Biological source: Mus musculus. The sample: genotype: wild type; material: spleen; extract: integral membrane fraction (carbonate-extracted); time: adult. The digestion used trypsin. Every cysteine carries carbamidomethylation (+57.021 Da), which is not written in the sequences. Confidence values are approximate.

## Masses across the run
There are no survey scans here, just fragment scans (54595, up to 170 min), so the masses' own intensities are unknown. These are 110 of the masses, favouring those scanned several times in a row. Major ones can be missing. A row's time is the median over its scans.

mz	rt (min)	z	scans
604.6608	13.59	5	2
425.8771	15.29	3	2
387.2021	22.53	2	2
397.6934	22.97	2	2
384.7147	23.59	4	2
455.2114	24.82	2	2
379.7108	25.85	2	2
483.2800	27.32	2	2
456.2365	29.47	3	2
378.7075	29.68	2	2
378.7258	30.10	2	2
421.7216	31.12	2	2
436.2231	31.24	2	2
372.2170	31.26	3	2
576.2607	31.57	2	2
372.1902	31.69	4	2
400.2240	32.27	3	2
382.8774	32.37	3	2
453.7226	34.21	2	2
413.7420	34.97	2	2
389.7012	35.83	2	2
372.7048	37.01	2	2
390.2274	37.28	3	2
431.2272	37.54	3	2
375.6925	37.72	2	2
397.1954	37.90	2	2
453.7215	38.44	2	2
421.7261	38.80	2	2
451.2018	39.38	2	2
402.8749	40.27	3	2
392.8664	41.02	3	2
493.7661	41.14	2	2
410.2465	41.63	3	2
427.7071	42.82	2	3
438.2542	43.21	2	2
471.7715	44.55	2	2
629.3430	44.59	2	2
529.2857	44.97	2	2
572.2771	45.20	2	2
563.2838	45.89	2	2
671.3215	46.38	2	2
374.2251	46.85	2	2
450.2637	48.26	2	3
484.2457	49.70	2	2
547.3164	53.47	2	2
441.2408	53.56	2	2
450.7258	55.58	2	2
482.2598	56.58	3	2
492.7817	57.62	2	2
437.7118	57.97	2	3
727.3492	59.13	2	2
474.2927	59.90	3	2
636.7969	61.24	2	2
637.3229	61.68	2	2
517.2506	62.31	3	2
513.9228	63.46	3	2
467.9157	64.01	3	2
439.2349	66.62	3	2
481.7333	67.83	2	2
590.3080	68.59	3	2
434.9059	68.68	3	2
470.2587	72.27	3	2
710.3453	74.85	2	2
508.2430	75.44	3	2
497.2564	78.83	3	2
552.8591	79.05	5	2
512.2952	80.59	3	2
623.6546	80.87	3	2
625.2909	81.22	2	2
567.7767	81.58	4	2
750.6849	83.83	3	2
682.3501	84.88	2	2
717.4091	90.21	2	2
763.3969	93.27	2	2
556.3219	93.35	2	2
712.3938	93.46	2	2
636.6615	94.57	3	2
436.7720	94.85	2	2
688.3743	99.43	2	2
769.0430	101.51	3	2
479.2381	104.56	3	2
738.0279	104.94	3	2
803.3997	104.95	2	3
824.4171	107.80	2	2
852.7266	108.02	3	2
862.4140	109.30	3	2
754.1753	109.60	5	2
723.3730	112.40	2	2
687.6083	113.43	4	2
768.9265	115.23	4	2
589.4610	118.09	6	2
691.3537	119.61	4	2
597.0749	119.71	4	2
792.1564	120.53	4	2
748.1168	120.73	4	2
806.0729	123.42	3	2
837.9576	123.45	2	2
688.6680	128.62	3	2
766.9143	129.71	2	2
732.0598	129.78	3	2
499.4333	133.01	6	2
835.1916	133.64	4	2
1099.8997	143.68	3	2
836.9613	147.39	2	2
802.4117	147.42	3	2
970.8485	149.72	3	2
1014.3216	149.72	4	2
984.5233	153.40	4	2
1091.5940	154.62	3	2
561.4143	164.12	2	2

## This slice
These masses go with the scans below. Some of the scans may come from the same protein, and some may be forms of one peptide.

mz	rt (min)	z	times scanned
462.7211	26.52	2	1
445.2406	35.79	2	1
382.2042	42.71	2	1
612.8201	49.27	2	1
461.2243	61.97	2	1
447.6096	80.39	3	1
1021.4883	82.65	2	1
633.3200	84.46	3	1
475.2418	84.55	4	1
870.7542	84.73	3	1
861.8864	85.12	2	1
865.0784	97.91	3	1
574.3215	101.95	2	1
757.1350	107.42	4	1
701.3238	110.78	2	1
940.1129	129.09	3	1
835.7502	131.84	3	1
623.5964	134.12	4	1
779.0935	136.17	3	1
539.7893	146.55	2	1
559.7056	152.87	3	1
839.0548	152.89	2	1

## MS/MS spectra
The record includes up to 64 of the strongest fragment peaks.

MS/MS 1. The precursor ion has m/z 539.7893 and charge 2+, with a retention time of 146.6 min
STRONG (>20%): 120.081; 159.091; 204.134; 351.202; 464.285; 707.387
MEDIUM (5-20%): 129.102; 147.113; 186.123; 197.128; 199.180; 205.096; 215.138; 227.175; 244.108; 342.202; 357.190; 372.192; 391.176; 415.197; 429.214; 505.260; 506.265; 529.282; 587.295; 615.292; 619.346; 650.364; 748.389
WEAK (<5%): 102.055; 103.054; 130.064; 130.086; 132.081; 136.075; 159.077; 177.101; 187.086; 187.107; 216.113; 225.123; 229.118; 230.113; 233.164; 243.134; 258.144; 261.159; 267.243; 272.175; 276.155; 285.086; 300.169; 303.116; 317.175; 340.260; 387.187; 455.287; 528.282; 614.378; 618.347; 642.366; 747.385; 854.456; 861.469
What each peak is: {"imm(F)": 120.081, "y1-H2O": 129.102, "y1-NH3": 130.086, "y1": 147.113, "imm(W)": 159.091, "int. FG-CO": 177.101, "y2-H2O": 186.123, "y2-NH3": 187.107, "a2": 197.128, "y2": 204.134, "int. FG": 205.096, "int. GW-CO": 216.113, "b2": 225.123, "int. LF-CO": 233.164, "int. GW": 244.108, "int. LF": 261.159, "int. WL-CO": 272.175, "int. WL": 300.169, "y5-NH3 2+": 317.175, "y3": 351.202, "int. GWL": 357.190, "b3": 372.192, "int. FGW": 391.176, "b4": 429.214, "y4": 464.285, "a5": 587.295, "b5": 615.292, "y5": 650.364, "y6": 707.387, "y7": 854.456}
Candidates, best first:
  [-17.0265]-QLFGWLFGK, high
Protein: Protein C-mannosyl-transferase DPY19L1 (Dpy19l1, A6X919)

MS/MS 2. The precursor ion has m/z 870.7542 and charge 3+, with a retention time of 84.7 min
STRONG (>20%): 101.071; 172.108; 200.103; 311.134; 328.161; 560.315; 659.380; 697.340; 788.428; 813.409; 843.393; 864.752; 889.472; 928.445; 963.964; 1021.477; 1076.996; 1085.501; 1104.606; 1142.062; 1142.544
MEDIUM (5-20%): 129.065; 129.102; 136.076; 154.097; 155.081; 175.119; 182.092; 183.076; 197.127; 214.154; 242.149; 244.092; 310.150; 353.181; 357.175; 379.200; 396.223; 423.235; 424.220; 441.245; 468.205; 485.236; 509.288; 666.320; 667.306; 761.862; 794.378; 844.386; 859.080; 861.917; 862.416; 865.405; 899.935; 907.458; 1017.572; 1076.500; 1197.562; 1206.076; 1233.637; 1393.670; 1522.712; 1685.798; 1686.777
What each peak is: {"a1": 101.071, "int. AG": 129.065, "imm(Y)": 136.076, "a2": 172.108, "y1": 175.119, "b2-H2O": 182.092, "b2-NH3": 183.076, "b2": 200.103, "int. QL-CO": 214.154, "int. QL": 242.149, "int. QD": 244.092, "b3-H2O": 310.150, "b3-NH3": 311.134, "b3": 328.161, "int. LQD": 357.175, "b4-H2O": 423.235, "b4-NH3": 424.220, "b4": 441.245, "int. QLQD": 485.236, "y9 2+": 509.288, "y5": 560.315, "y6": 659.380, "b6-H2O": 666.320, "b6-NH3": 667.306, "y12 2+": 697.340, "y13 2+": 761.862, "y7": 788.428, "b8-H2O": 794.378, "y14 2+": 843.393, "parent-H2O 3+": 864.752, "y8": 889.472, "y15 2+": 899.935, "b9-H2O": 907.458, "y16 2+": 928.445, "y17 2+": 963.964, "y9": 1017.572, "y18 2+": 1021.477, "y19-H2O 2+": 1076.500, "y19-NH3 2+": 1076.996, "y19 2+": 1085.501, "y10": 1104.606, "y21-NH3 2+": 1197.562, "y21 2+": 1206.076, "y11": 1233.637, "y12": 1393.670, "y13": 1522.712}
Candidates, best first:
  QAQLQDAGIYECESKTEVGSQLR, high
Protein: Vascular cell adhesion protein 1 (Vcam1, P29533)

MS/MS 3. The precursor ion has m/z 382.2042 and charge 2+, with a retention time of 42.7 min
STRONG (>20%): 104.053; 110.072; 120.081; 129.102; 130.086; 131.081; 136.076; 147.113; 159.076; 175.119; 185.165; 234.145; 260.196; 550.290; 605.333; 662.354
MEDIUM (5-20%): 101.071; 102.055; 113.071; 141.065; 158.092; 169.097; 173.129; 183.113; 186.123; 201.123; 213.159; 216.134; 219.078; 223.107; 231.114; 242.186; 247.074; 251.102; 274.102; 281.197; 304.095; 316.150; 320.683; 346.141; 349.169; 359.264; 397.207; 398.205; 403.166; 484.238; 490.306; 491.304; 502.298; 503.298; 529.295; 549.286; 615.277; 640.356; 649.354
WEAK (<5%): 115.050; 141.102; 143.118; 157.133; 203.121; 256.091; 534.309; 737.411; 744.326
What each peak is: {"imm(M)": 104.053, "y1-H2O": 129.102, "y1-NH3": 130.086, "a2": 131.081, "b2-H2O": 141.065, "y1": 147.113, "b2": 159.076, "y2-H2O": 242.186, "b3-H2O": 256.091, "y2": 260.196, "b3": 274.102, "int. GDM": 304.095, "int. DMV": 346.141, "y3": 359.264, "int. GDMV": 403.166, "y4": 490.306, "y5": 605.333, "y6": 662.354}
Candidates, best first:
  TGDMVLK, high
Protein: Vascular cell adhesion protein 1 (Vcam1, P29533)
Probable second peptide in the scan: TGKLEMSYSK, charge 3, m/z 381.86; its peaks: y2 234.145, y3 397.207, y4 484.238, b5 529.295, y5 615.277, y6 744.326

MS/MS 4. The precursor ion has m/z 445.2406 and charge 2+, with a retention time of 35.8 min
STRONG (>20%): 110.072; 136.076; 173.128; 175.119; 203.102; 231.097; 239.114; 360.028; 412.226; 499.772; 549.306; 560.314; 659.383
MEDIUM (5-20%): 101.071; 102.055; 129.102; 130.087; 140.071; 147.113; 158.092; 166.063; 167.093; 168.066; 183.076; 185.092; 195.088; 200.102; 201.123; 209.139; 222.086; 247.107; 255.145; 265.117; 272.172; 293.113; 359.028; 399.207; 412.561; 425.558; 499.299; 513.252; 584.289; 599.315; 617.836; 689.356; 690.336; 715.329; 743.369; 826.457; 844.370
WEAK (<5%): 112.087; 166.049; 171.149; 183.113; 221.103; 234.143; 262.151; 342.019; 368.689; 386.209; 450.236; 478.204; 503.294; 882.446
Relative to scan 2, this peptide measures about 1720.77 Da lighter. The peaks in common include scan 2's y1, y5 and y6.
What each peak is: {"imm(Q)": 101.071, "imm(E)": 102.055, "imm(R-NH3)": 112.087, "y1-NH3": 158.092, "y1": 175.119, "a2": 203.102, "b2": 231.097, "y4": 503.294, "y5": 560.314, "y6": 659.383}
Candidates, best first:
  TEVGSQLR, high
Protein: Vascular cell adhesion protein 1 (Vcam1, P29533)
Probable second peptide in the scan: AQYEEMANHSR, charge 3, m/z 445.86; its peaks: b2 200.102, y2 262.151, y3 399.207, y4 513.252, y5 584.289, y6 715.329, y7 844.370

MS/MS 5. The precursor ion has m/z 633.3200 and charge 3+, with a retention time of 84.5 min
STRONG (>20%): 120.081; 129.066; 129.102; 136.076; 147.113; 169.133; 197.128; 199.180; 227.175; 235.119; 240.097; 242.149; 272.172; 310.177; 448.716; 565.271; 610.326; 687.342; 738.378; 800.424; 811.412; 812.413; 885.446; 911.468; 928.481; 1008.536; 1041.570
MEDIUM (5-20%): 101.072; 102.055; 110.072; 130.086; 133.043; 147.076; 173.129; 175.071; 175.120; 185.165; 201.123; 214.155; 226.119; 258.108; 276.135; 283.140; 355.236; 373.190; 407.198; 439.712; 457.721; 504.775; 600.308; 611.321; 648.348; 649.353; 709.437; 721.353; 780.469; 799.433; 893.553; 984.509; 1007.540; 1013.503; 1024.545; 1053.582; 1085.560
What each peak is: {"imm(Q)": 101.072, "imm(H)": 110.072, "imm(F)": 120.081, "y1-H2O": 129.102, "y1-NH3": 130.086, "imm(Y)": 136.076, "y2-NH3 2+": 147.076, "y1": 147.113, "a2": 175.071, "b5 2+": 283.140, "y2": 310.177, "b7 2+": 407.198, "b8-H2O 2+": 448.716, "b8 2+": 457.721, "b5": 565.271, "y6-NH3": 721.353, "y6": 738.378, "y7": 885.446, "y8": 984.509, "b9": 1013.503, "y9": 1085.560}
Candidates, best first:
  DSKPHFTTVFQNSVYK, high
Protein: Protein C-mannosyl-transferase DPY19L1 (Dpy19l1, A6X919)

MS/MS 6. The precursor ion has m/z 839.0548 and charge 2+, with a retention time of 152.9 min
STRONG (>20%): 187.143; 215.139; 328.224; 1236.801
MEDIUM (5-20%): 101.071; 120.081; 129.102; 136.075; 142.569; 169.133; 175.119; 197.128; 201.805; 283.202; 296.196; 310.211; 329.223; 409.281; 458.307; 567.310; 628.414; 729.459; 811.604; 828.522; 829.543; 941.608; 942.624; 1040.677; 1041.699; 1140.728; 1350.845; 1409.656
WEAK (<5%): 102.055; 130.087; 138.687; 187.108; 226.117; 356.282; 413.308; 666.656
What each peak is: {"y1": 175.119, "a2": 187.143, "b2-H2O": 197.128, "b2": 215.139, "int. PVV": 296.196, "b3-H2O": 310.211, "b3": 328.224, "int. LPVV": 409.281, "y4": 458.307, "y6": 628.414, "y7": 729.459, "y8": 828.522, "y9": 941.608, "y10": 1040.677, "y12": 1236.801}
Candidates, best first:
  TLLLPVVLVTVAAIVR, high
Protein: Protein C-mannosyl-transferase DPY19L1 (Dpy19l1, A6X919)

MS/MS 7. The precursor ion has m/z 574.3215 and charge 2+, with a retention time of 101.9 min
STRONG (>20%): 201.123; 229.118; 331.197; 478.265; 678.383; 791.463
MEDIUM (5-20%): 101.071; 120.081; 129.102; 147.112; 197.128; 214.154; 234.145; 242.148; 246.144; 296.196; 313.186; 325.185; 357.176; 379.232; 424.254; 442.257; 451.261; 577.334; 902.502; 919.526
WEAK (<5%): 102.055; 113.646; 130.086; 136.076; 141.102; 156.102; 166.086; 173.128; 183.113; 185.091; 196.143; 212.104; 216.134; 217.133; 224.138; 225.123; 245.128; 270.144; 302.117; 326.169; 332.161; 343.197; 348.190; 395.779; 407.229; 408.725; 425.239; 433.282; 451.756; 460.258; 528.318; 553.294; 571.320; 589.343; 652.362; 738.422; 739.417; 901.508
What each peak is: {"imm(Q)": 101.071, "imm(F)": 120.081, "y1-H2O": 129.102, "y1-NH3": 130.086, "y1": 147.112, "int. PS": 185.091, "a2": 201.123, "int. IQ-CO": 214.154, "y2-H2O": 216.134, "int. FP-CO": 217.133, "b2": 229.118, "y2": 234.145, "int. IQ": 242.148, "int. FP": 245.128, "y3-H2O": 313.186, "int. QLT-H2O": 325.185, "y3": 331.197, "int. FPS": 332.161, "int. QLT": 343.197, "int. TVF": 348.190, "b3": 357.176, "y8-H2O 2+": 451.261, "y8-NH3 2+": 451.756, "y8 2+": 460.258, "y4": 478.265, "b5-H2O": 553.294, "y5": 577.334, "b6-H2O": 652.362, "y6": 678.383, "y7": 791.463, "y8-H2O": 901.508, "y8-NH3": 902.502, "y8": 919.526}
Candidates, best first:
  DIQLTVFPSK, high
Protein: Vascular cell adhesion protein 1 (Vcam1, P29533)

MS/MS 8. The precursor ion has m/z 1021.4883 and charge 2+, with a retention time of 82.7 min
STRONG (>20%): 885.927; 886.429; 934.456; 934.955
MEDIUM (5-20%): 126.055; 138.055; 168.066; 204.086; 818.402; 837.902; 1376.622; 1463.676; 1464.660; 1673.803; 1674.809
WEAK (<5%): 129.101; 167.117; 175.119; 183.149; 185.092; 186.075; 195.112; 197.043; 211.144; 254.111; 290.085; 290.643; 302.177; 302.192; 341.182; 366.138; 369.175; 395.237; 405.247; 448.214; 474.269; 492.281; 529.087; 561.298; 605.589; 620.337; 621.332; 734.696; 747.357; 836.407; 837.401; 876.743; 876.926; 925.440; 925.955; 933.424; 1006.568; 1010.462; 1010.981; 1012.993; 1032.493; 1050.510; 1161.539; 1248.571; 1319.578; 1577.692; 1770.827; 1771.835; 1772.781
What each peak is: {"y1": 175.119, "b3-H2O": 254.111, "a4": 341.182, "b4": 369.175, "int. PPPL": 405.247, "y4": 448.214, "int. PPPLS": 492.281, "y5": 561.298, "y7": 747.357, "y8": 818.402, "y17 2+": 837.401, "y17 2+ isotope": 837.902, "y18-H2O 2+": 876.926, "y18 2+": 885.927, "y18 2+ isotope": 886.429, "y19-H2O 2+": 925.440, "y19-NH3 2+": 925.955, "y9": 933.424, "y19 2+": 934.456, "y19 2+ isotope": 934.955, "b11": 1010.462, "y10": 1032.493, "y11": 1161.539, "y12": 1248.571, "y14": 1376.622, "y15": 1463.676, "y17": 1673.803, "y17 isotope": 1674.809, "y18": 1770.827, "y18 isotope": 1771.835}
Candidates, best first:
  SSPPPLSGASEVDAGELGSER, high
Protein: Protein C-mannosyl-transferase DPY19L1 (Dpy19l1, A6X919)

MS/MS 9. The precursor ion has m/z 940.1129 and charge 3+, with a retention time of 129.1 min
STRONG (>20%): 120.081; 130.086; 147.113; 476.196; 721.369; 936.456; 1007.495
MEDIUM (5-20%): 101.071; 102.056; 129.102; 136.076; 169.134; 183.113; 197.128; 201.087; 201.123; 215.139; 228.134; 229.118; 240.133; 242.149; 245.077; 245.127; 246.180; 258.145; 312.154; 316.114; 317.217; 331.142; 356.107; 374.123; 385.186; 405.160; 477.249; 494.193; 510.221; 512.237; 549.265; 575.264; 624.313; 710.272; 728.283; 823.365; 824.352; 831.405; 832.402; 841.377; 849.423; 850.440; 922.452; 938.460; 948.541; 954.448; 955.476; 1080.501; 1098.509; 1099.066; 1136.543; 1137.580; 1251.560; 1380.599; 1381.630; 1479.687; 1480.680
What each peak is: {"imm(Q)": 101.071, "imm(E)": 102.056, "imm(F)": 120.081, "y1-H2O": 129.102, "y1-NH3": 130.086, "imm(Y)": 136.076, "y1": 147.113, "b2-H2O": 183.113, "int. EA": 201.087, "b2": 201.123, "int. QV": 228.134, "int. VE": 229.118, "int. LGS-H2O": 240.133, "int. LQ": 242.149, "int. ED": 245.077, "int. PF": 245.127, "y2": 246.180, "int. LGS": 258.145, "int. DEA": 316.114, "y3": 317.217, "int. CAV": 331.142, "int. PFC": 405.160, "int. PFCA": 476.196, "y4": 477.249, "b5": 549.265, "int. PFCAV": 575.264, "y5": 624.313, "y6": 721.369, "b7-H2O": 823.365, "b7-NH3": 824.352, "y7-NH3": 832.402, "b7": 841.377, "y7": 849.423, "y8": 936.456, "b8": 954.448, "y9": 1007.495, "b10-H2O": 1080.501, "b10": 1098.509, "y10": 1136.543, "y11": 1251.560, "y12": 1380.599, "y13": 1479.687, "y13 isotope": 1480.680}
Candidates, best first:
  ISFNSYELGSLQVEDEASQPFCAVK, high
Protein: Protein kinase C delta type (Prkcd, P28867)

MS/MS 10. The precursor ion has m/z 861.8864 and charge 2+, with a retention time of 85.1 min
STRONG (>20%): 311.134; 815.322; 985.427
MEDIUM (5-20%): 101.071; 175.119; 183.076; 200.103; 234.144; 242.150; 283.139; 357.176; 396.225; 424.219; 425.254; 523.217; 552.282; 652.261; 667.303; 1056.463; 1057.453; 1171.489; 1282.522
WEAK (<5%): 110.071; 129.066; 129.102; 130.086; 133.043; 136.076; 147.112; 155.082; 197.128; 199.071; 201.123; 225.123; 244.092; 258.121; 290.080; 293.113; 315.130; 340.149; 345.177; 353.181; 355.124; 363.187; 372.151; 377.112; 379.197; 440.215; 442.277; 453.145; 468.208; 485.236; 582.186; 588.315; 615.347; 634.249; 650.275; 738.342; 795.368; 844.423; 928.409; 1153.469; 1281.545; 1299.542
What each peak is: {"imm(Q)": 101.071, "int. AG": 129.066, "y1-H2O": 129.102, "y1-NH3": 130.086, "imm(C(cam))": 133.043, "imm(Y)": 136.076, "y1": 147.112, "a2": 155.082, "b2": 183.076, "int. AQ": 200.103, "y2": 234.144, "int. QL": 242.150, "int. QD": 244.092, "a3": 283.139, "int. EC": 290.080, "int. YE": 293.113, "b3": 311.134, "int. QDA": 315.130, "y3-H2O": 345.177, "int. LQD": 357.176, "y3": 363.187, "int. QDAG": 372.151, "int. CES": 377.112, "a4": 396.225, "b4": 424.219, "int. YEC": 453.145, "int. QLQD": 485.236, "y4": 523.217, "b5": 552.282, "int. YECE": 582.186, "y5-H2O": 634.249, "y11 2+": 650.275, "y5": 652.261, "b6": 667.303, "b7": 738.342, "b8": 795.368, "y6": 815.322, "y7": 928.409, "y8": 985.427, "y9": 1056.463, "y10": 1171.489, "y11-H2O": 1281.545, "y11-NH3": 1282.522, "y11": 1299.542}
Candidates, best first:
  [-17.0265]-QAQLQDAGIYECESK, high
Protein: Vascular cell adhesion protein 1 (Vcam1, P29533)

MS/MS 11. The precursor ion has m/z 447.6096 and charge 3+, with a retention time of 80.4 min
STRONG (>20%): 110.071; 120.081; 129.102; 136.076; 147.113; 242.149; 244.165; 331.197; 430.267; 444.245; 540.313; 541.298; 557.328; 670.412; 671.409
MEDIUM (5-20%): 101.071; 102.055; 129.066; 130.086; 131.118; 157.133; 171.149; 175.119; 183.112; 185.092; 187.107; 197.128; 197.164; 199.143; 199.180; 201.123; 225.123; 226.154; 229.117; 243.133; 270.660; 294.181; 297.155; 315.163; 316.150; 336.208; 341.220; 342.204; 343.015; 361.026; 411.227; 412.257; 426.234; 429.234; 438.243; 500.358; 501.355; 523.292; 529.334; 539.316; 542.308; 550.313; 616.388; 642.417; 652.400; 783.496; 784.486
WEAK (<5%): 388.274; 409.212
What each peak is: {"imm(Q)": 101.071, "imm(E)": 102.055, "y1-H2O": 129.102, "y1-NH3": 130.086, "y1": 147.113, "int. SP": 185.092, "int. SV": 187.107, "int. VE-CO": 201.123, "int. EL-H2O": 225.123, "y2-H2O": 226.154, "int. VE": 229.117, "int. IQ": 242.149, "int. EL": 243.133, "y2": 244.165, "int. QVS-H2O": 297.155, "int. QVS": 315.163, "int. SVE": 316.150, "y3": 331.197, "y6 2+": 336.208, "int. IQV": 341.220, "int. VEL": 342.204, "y4-H2O": 412.257, "b4-H2O": 426.234, "int. SVEL": 429.234, "y4": 430.267, "b4": 444.245, "a5": 529.334, "b5-H2O": 539.316, "y5-NH3": 541.298, "b5": 557.328, "a6": 642.417, "b6-H2O": 652.400, "b6": 670.412, "y6": 671.409, "b7": 783.496, "y7": 784.486}
Candidates, best first:
  KSVELIIQVSPK, high
Protein: Vascular cell adhesion protein 1 (Vcam1, P29533)

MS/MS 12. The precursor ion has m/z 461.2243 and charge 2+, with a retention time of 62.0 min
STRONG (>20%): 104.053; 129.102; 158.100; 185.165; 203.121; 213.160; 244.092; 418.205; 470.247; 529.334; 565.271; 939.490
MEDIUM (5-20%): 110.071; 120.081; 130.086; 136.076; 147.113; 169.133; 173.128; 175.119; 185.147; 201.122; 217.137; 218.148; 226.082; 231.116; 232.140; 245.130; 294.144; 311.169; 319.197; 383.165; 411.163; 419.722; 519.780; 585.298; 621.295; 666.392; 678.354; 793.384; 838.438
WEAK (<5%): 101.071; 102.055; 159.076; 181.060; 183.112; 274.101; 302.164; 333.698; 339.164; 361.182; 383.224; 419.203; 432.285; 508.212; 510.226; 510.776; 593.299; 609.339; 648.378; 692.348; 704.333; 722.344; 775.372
What each peak is: {"a1": 102.055, "imm(F)": 120.081, "y1": 175.119, "b2-H2O": 226.082, "y2": 232.140, "b2": 244.092, "b3-H2O": 339.164, "y3": 361.182, "y4": 418.205, "y5": 565.271, "y6": 678.354, "y7-NH3": 775.372}
Candidates, best first:
  ENIFGEGR, high
Protein: Protein kinase C delta type (Prkcd, P28867)
Probable second peptide in the scan: VIMVTGDHPITAK, charge 3, m/z 461.25; its peaks: y1 147.113, b2 213.160, y2 218.148, y3 319.197, y5 529.334, y6 666.392, y8 838.438, y9 939.490

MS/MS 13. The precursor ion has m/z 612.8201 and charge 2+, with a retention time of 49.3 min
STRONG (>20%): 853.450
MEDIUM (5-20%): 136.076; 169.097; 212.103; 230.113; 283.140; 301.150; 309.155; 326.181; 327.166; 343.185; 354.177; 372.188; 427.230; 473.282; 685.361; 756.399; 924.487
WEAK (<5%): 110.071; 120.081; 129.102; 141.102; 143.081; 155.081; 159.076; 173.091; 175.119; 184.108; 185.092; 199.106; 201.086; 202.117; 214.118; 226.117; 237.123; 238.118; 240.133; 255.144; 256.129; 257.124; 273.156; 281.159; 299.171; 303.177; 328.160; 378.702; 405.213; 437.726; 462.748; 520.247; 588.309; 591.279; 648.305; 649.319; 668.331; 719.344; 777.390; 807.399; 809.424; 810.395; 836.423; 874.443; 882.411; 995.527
What each peak is: {"int. AP-CO": 141.102, "int. AA": 143.081, "int. TA-H2O": 155.081, "int. GT": 159.076, "int. AP": 169.097, "int. TA": 173.091, "y1": 175.119, "a3": 202.117, "b3-H2O": 212.103, "b3": 230.113, "int. AAP": 240.133, "a4": 273.156, "b4-H2O": 283.140, "int. GLAG": 299.171, "b4": 301.150, "y3": 303.177, "y7 2+": 343.185, "b5-H2O": 354.177, "b5": 372.188, "y8 2+": 378.702, "y9 2+": 427.230, "y10 2+": 462.748, "y5": 473.282, "y6": 588.309, "y7-NH3": 668.331, "y7": 685.361, "y8": 756.399, "y9-NH3": 836.423, "y9": 853.450, "y10": 924.487, "y11": 995.527}
Candidates, best first:
  AGTAAPAPDGLAGR, high
Protein: Protein C-mannosyl-transferase DPY19L1 (Dpy19l1, A6X919)

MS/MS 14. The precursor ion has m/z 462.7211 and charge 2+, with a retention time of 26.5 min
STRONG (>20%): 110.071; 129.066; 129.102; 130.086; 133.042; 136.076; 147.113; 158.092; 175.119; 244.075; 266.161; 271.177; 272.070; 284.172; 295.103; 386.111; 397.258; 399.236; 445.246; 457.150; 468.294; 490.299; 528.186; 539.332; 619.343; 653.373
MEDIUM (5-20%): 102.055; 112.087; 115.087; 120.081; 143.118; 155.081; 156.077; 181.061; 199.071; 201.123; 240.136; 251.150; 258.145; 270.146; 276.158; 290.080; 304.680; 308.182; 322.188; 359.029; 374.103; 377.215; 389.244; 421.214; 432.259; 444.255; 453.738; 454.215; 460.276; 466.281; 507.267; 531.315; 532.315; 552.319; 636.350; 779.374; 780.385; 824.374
What each peak is: {"imm(H)": 110.071, "y1-H2O": 129.102, "y1-NH3": 130.086, "imm(C(cam))": 133.042, "y1": 147.113, "a2": 244.075, "y2-H2O": 266.161, "b2": 272.070, "y2": 284.172, "int. AIH": 322.188, "b3": 386.111, "y3": 397.258, "b4": 457.150, "y4": 468.294, "b5": 528.186, "y5": 539.332, "y6-NH3": 636.350, "y6": 653.373}
Candidates, best first:
  [-17.0265]-QCNAAIHK, high
Protein: Protein kinase C delta type (Prkcd, P28867) (or a close relative)

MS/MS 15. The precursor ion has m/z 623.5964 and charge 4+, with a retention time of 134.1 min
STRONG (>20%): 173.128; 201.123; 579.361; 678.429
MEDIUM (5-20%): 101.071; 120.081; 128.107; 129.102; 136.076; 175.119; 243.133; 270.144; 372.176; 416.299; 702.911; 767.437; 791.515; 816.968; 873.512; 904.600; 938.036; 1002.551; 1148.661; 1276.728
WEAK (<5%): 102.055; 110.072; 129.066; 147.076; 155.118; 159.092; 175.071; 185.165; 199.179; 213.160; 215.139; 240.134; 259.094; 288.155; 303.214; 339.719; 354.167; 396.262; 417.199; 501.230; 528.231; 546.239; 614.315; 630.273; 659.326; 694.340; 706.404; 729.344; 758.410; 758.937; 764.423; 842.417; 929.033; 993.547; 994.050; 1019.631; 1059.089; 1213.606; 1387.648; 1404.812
What each peak is: {"imm(Q)": 101.071, "imm(E)": 102.055, "imm(Y)": 136.076, "int. SS-CO": 147.076, "a2": 173.128, "int. SS": 175.071, "y1": 175.119, "int. IV-CO": 185.165, "b2": 201.123, "int. IV": 213.160, "int. LE-CO": 215.139, "int. LE": 243.133, "int. EE": 259.094, "b3-H2O": 270.144, "b3": 288.155, "y2": 303.214, "y5 2+": 339.719, "int. LEE-H2O": 354.167, "int. LEE": 372.176, "y6 2+": 396.262, "y3": 416.299, "int. SSLE": 417.199, "int. KQED": 501.230, "y4": 579.361, "y5": 678.429, "y11 2+": 702.911, "y17 3+": 706.404, "y19 3+": 764.423, "y12 2+": 767.437, "y6": 791.515, "y13 2+": 816.968, "b15-NH3 2+": 842.417, "y14 2+": 873.512, "y7": 904.600, "y15-H2O 2+": 929.033, "y15 2+": 938.036, "y16-H2O 2+": 993.547, "y16-NH3 2+": 994.050, "y16 2+": 1002.551, "y8": 1019.631, "y17 2+": 1059.089, "y9": 1148.661, "y10": 1276.728, "y11": 1404.812}
Candidates, best first:
  TVSSLEEIVEKQEDIIVYLKR, high
Protein: Transmembrane protein 192 (Tmem192, Q9CXT7)

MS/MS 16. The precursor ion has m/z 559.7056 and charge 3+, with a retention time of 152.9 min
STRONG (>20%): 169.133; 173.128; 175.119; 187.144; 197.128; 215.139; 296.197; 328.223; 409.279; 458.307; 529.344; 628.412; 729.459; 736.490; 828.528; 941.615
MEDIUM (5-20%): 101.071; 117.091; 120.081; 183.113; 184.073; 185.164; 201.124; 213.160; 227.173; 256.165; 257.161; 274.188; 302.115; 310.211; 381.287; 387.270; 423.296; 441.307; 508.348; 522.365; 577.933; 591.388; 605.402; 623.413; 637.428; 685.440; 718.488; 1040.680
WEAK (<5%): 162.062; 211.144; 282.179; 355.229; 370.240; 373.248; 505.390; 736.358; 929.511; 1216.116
The same neutral mass as scan 6, in a different charge state and at about the same time. Shared peaks include that scan's b3, y1, y4, y6, y7, y8, y9 and y10.
What each peak is: {"int. VT-CO": 173.128, "y1": 175.119, "int. VT-H2O": 183.113, "int. VL-CO": 185.164, "a2": 187.144, "b2-H2O": 197.128, "int. VT": 201.124, "int. LP": 211.144, "int. VL": 213.160, "b2": 215.139, "int. LL": 227.173, "int. AAI": 256.165, "y2-NH3": 257.161, "y2": 274.188, "int. PVV": 296.197, "b3-H2O": 310.211, "b3": 328.223, "y3-NH3": 370.240, "y3": 387.270, "int. LPVV": 409.279, "b4-H2O": 423.296, "b4": 441.307, "y4": 458.307, "int. PVVLV": 508.348, "y5": 529.344, "y6": 628.412, "b6": 637.428, "b7-H2O": 718.488, "y7": 729.459, "b7": 736.490, "y8": 828.528, "y9": 941.615, "y10": 1040.680}
Candidates, best first:
  TLLLPVVLVTVAAIVR, high
Protein: Protein C-mannosyl-transferase DPY19L1 (Dpy19l1, A6X919)

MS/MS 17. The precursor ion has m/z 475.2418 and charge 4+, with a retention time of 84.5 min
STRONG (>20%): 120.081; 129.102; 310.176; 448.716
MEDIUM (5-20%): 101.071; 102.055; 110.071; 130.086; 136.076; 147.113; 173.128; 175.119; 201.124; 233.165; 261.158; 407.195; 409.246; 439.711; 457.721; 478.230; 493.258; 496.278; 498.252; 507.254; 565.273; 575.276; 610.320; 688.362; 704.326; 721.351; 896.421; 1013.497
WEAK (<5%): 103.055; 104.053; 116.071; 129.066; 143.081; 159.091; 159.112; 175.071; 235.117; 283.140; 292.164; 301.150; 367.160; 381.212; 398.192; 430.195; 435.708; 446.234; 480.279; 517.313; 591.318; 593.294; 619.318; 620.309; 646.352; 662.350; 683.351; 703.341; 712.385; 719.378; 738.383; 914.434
Same neutral mass as scan 5, at another charge and at about the same time. Recurring here: that scan's b5, b5 2+, b7 2+, b8 2+, b9, y1, y2 and y6.
What each peak is: {"imm(Q)": 101.071, "imm(H)": 110.071, "imm(F)": 120.081, "y1-H2O": 129.102, "y1-NH3": 130.086, "imm(Y)": 136.076, "y1": 147.113, "int. TV-CO": 173.128, "a2": 175.071, "int. TV": 201.124, "int. PH": 235.117, "b5 2+": 283.140, "y2-H2O": 292.164, "int. NSV": 301.150, "y2": 310.176, "b7-H2O 2+": 398.192, "b7 2+": 407.195, "y3": 409.246, "b8-H2O 2+": 448.716, "b8 2+": 457.721, "y4": 496.278, "b9-H2O 2+": 498.252, "b9 2+": 507.254, "b5": 565.273, "y5-NH3": 593.294, "y5": 610.320, "int. PHFTTV": 683.351, "y6-NH3": 721.351, "y6": 738.383, "b8-H2O": 896.421, "b8": 914.434, "b9": 1013.497}
Candidates, best first:
  DSKPHFTTVFQNSVYK, high
Protein: Protein C-mannosyl-transferase DPY19L1 (Dpy19l1, A6X919)

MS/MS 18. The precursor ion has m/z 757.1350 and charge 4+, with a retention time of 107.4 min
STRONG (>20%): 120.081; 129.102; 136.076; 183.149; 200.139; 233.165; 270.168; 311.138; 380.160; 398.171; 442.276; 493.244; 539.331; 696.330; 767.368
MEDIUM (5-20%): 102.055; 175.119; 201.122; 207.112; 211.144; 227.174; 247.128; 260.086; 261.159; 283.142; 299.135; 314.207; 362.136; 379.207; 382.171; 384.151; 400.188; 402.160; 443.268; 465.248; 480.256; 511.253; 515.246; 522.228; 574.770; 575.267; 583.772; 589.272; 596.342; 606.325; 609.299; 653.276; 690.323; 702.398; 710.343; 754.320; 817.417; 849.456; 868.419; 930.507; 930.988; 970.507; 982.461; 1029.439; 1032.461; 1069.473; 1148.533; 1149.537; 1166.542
What each peak is: {"imm(E)": 102.055, "imm(F)": 120.081, "imm(Y)": 136.076, "y1": 175.119, "b2": 200.139, "int. PSN": 299.135, "y3": 379.207, "int. YAY": 398.171, "y4": 480.256, "int. IYAY": 511.253, "y11-H2O 2+": 574.770, "y11-NH3 2+": 575.267, "y11 2+": 583.772, "y5": 609.299, "y6": 696.330, "y7": 767.368, "y8": 868.419, "b17-NH3 2+": 970.507, "y9": 982.461, "y11-H2O": 1148.533, "y11-H2O isotope": 1149.537, "y11": 1166.542}
Candidates, best first:
  AKPLPDVLEEEKIYAYPSNTASETGFR, fairly high
Protein: Transmembrane protein 192 (Tmem192, Q9CXT7)
Probable second peptide in the scan: SGDAAIVDM[+15.9949]VPGKPM[+15.9949]CVESFSDYPPLGR, charge 4, m/z 757.60; its peaks: b3 260.086, b5 402.160, y4 442.276, b6 515.246, y5 539.331, y7 817.417

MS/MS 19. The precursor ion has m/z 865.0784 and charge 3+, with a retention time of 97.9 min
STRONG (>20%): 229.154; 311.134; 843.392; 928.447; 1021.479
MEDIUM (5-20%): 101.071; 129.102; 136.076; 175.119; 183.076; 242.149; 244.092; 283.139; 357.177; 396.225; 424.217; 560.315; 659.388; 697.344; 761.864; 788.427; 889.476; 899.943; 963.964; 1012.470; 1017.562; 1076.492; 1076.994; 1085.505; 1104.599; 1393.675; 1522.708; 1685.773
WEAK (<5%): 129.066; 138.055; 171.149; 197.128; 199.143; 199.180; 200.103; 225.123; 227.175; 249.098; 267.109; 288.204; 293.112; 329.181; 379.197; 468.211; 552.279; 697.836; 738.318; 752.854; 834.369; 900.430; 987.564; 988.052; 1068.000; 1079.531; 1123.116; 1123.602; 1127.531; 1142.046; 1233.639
Against scan 2, this peptide measures about 17.03 Da lighter. Shared peaks include that scan's y13, y13 2+, y14 2+, y15 2+, y16 2+, y17 2+, y18 2+ and y19 2+. Shifted by that mass: scan 2's b2 to 183.076, b3 to 311.134, b4 to 424.217.
What each peak is: {"imm(Q)": 101.071, "int. AG": 129.066, "imm(Y)": 136.076, "y1": 175.119, "b2": 183.076, "int. AQ": 200.103, "int. QL": 242.149, "int. QD": 244.092, "a3": 283.139, "y2": 288.204, "int. YE": 293.112, "b3": 311.134, "int. SQL": 329.181, "int. LQD": 357.177, "a4": 396.225, "b4": 424.217, "b5": 552.279, "y5": 560.315, "y6": 659.388, "y12 2+": 697.344, "y13-H2O 2+": 752.854, "y13 2+": 761.864, "y7": 788.427, "y14 2+": 843.392, "y8": 889.476, "y15 2+": 899.943, "y16 2+": 928.447, "y17 2+": 963.964, "y18-H2O 2+": 1012.470, "y9": 1017.562, "y18 2+": 1021.479, "y19-H2O 2+": 1076.492, "y19-NH3 2+": 1076.994, "y19 2+": 1085.505, "y10": 1104.599, "y20 2+": 1142.046, "y11": 1233.639, "y12": 1393.675, "y13": 1522.708, "y14": 1685.773}
Candidates, best first:
  [-17.0265]-QAQLQDAGIYECESKTEVGSQLR, high
Protein: Vascular cell adhesion protein 1 (Vcam1, P29533)

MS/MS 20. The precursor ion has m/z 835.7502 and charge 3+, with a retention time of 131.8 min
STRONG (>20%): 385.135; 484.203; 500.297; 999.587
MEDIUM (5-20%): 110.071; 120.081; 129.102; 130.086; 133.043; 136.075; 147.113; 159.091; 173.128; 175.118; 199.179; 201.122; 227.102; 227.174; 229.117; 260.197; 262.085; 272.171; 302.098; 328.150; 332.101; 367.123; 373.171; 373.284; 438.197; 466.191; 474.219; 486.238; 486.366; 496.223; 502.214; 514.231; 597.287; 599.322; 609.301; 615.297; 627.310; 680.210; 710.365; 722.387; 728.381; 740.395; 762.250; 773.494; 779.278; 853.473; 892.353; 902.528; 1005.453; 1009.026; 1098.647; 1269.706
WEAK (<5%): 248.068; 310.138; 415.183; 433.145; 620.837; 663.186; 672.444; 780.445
What each peak is: {"y1-H2O": 129.102, "y1-NH3": 130.086, "imm(C(cam))": 133.043, "y1": 147.113, "imm(W)": 159.091, "int. TV-CO": 173.128, "int. II-CO": 199.179, "int. TV": 201.122, "int. PE": 227.102, "int. II": 227.174, "int. SC": 248.068, "y2": 260.197, "int. CT": 262.085, "b3": 302.098, "int. PET-H2O": 310.138, "int. PET": 328.150, "int. CGN": 332.101, "int. GDTV": 373.171, "y3": 373.284, "b4-H2O": 385.135, "a5": 474.219, "b5-H2O": 484.203, "y4": 486.366, "y8 2+": 500.297, "b5": 502.214, "int. PETW": 514.231, "b6-H2O": 597.287, "b6": 615.297, "int. PETWI": 627.310, "y5": 672.444, "b7-H2O": 710.365, "b7": 728.381, "int. PETWII": 740.395, "y6": 773.494, "y7": 902.528, "y8": 999.587, "y9": 1098.647}
Candidates, best first:
  EGDTVIISCTCGNVPETWIILK, high
Protein: Vascular cell adhesion protein 1 (Vcam1, P29533)

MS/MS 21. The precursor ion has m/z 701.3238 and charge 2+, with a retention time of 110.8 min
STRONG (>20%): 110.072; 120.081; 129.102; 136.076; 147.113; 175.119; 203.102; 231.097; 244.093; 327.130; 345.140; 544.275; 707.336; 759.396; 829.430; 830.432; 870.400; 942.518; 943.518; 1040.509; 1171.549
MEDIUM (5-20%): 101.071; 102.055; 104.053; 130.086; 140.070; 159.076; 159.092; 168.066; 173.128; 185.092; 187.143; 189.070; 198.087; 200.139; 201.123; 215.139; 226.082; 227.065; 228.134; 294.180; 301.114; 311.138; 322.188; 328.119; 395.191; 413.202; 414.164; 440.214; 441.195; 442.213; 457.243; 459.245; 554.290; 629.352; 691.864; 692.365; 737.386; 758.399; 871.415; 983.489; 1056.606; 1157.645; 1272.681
What each peak is: {"imm(E)": 102.055, "imm(M)": 104.053, "imm(F)": 120.081, "y1-H2O": 129.102, "y1-NH3": 130.086, "imm(Y)": 136.076, "y1": 147.113, "int. MG": 189.070, "a2": 203.102, "b2": 231.097, "y2": 294.180, "int. YF": 311.138, "int. YYS": 414.164, "y3-NH3": 440.214, "y3": 457.243, "y4": 544.275, "y5": 707.336, "y6": 870.400, "y7": 983.489, "y8": 1040.509, "y9": 1171.549}
Candidates, best first:
  TEMGLYYSYFK, high
Protein: Protein C-mannosyl-transferase DPY19L1 (Dpy19l1, A6X919) (or a close relative)

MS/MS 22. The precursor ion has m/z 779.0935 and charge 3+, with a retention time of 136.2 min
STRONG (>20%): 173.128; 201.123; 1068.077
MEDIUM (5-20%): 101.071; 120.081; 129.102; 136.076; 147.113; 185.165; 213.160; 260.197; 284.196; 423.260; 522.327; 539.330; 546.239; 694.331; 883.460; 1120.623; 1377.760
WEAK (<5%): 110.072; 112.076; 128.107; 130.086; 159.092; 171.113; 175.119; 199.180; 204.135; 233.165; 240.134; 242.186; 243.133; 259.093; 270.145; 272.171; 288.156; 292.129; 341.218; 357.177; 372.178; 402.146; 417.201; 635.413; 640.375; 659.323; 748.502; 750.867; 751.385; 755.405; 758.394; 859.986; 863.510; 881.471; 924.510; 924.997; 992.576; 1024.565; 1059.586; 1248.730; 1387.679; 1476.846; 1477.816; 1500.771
Relative to scan 15, this peptide measures about 156.10 Da lighter. Recurring here: that scan's b2 and b3. Moved by the same mass: that scan's y2 to 147.113 (y1 here), y3 to 260.197 (y2 here), y4 to 423.260 (y3 here), y5 to 522.327 (y4 here), y6 to 635.413 (y5 here).
What each peak is: {"imm(Q)": 101.071, "y1-H2O": 129.102, "y1-NH3": 130.086, "imm(Y)": 136.076, "y1": 147.113, "a2": 173.128, "int. IV-CO": 185.165, "b2": 201.123, "int. IV": 213.160, "y2-H2O": 242.186, "int. LE": 243.133, "int. EE": 259.093, "y2": 260.197, "b3-H2O": 270.145, "b3": 288.156, "b4-H2O": 357.177, "int. LEE": 372.178, "int. SSLE": 417.201, "y3": 423.260, "y4": 522.327, "y5": 635.413, "y6": 748.502, "y14 2+": 859.986, "y15 2+": 924.510, "y8": 992.576, "y17 2+": 1024.565, "y18 2+": 1068.077, "y9": 1120.623, "y10": 1248.730, "y11": 1377.760, "y12": 1476.846}
Candidates, best first:
  TVSSLEEIVEKQEDIIVYLK, high
Protein: Transmembrane protein 192 (Tmem192, Q9CXT7)

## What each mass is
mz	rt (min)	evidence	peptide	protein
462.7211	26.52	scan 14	[-17.0265]-QCNAAIHK	Prkcd (or a close relative)
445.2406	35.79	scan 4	TEVGSQLR	Vcam1
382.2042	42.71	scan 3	TGDMVLK	Vcam1
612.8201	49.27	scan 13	AGTAAPAPDGLAGR	Dpy19l1
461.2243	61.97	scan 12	ENIFGEGR	Prkcd
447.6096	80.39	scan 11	KSVELIIQVSPK	Vcam1
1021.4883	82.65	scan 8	SSPPPLSGASEVDAGELGSER	Dpy19l1
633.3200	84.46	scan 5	DSKPHFTTVFQNSVYK	Dpy19l1
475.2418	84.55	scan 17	DSKPHFTTVFQNSVYK	Dpy19l1
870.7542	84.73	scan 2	QAQLQDAGIYECESKTEVGSQLR	Vcam1
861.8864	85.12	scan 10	[-17.0265]-QAQLQDAGIYECESK	Vcam1
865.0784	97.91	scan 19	[-17.0265]-QAQLQDAGIYECESKTEVGSQLR	Vcam1
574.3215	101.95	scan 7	DIQLTVFPSK	Vcam1
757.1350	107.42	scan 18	AKPLPDVLEEEKIYAYPSNTASETGFR	Tmem192
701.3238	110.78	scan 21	TEMGLYYSYFK	Dpy19l1 (or a close relative)
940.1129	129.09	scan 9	ISFNSYELGSLQVEDEASQPFCAVK	Prkcd
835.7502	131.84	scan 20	EGDTVIISCTCGNVPETWIILK	Vcam1
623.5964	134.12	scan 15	TVSSLEEIVEKQEDIIVYLKR	Tmem192
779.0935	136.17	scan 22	TVSSLEEIVEKQEDIIVYLK	Tmem192
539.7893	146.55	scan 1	[-17.0265]-QLFGWLFGK	Dpy19l1
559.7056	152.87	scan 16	TLLLPVVLVTVAAIVR	Dpy19l1
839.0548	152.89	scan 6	TLLLPVVLVTVAAIVR	Dpy19l1

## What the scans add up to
- Scans 1, 5, 6, 8, 13, 16, 17 and 21: 6 peptides of Protein C-mannosyl-transferase DPY19L1 (Dpy19l1, A6X919). These scans cover residues 22-42, 60-73, 133-143, 480-495, 561-569 and 724-739 of its 746 residues. 1 of the peptides could also come from a close relative.
- Scans 2, 3, 4, 7, 10, 11, 19 and 20: 7 peptides of Vascular cell adhesion protein 1 (Vcam1, P29533). These scans cover residues 590-611, 615-636, 641-647 and 657-679 of its 739 residues.
- Scans 9, 12 and 14: 3 peptides of Protein kinase C delta type (Prkcd, P28867). These scans cover residues 7-31, 191-198 and 495-502 of its 674 residues. 1 of the peptides could also come from a close relative.
- Scans 15, 18 and 22: 3 peptides of Transmembrane protein 192 (Tmem192, Q9CXT7). These scans cover residues 200-247 of its 266 residues.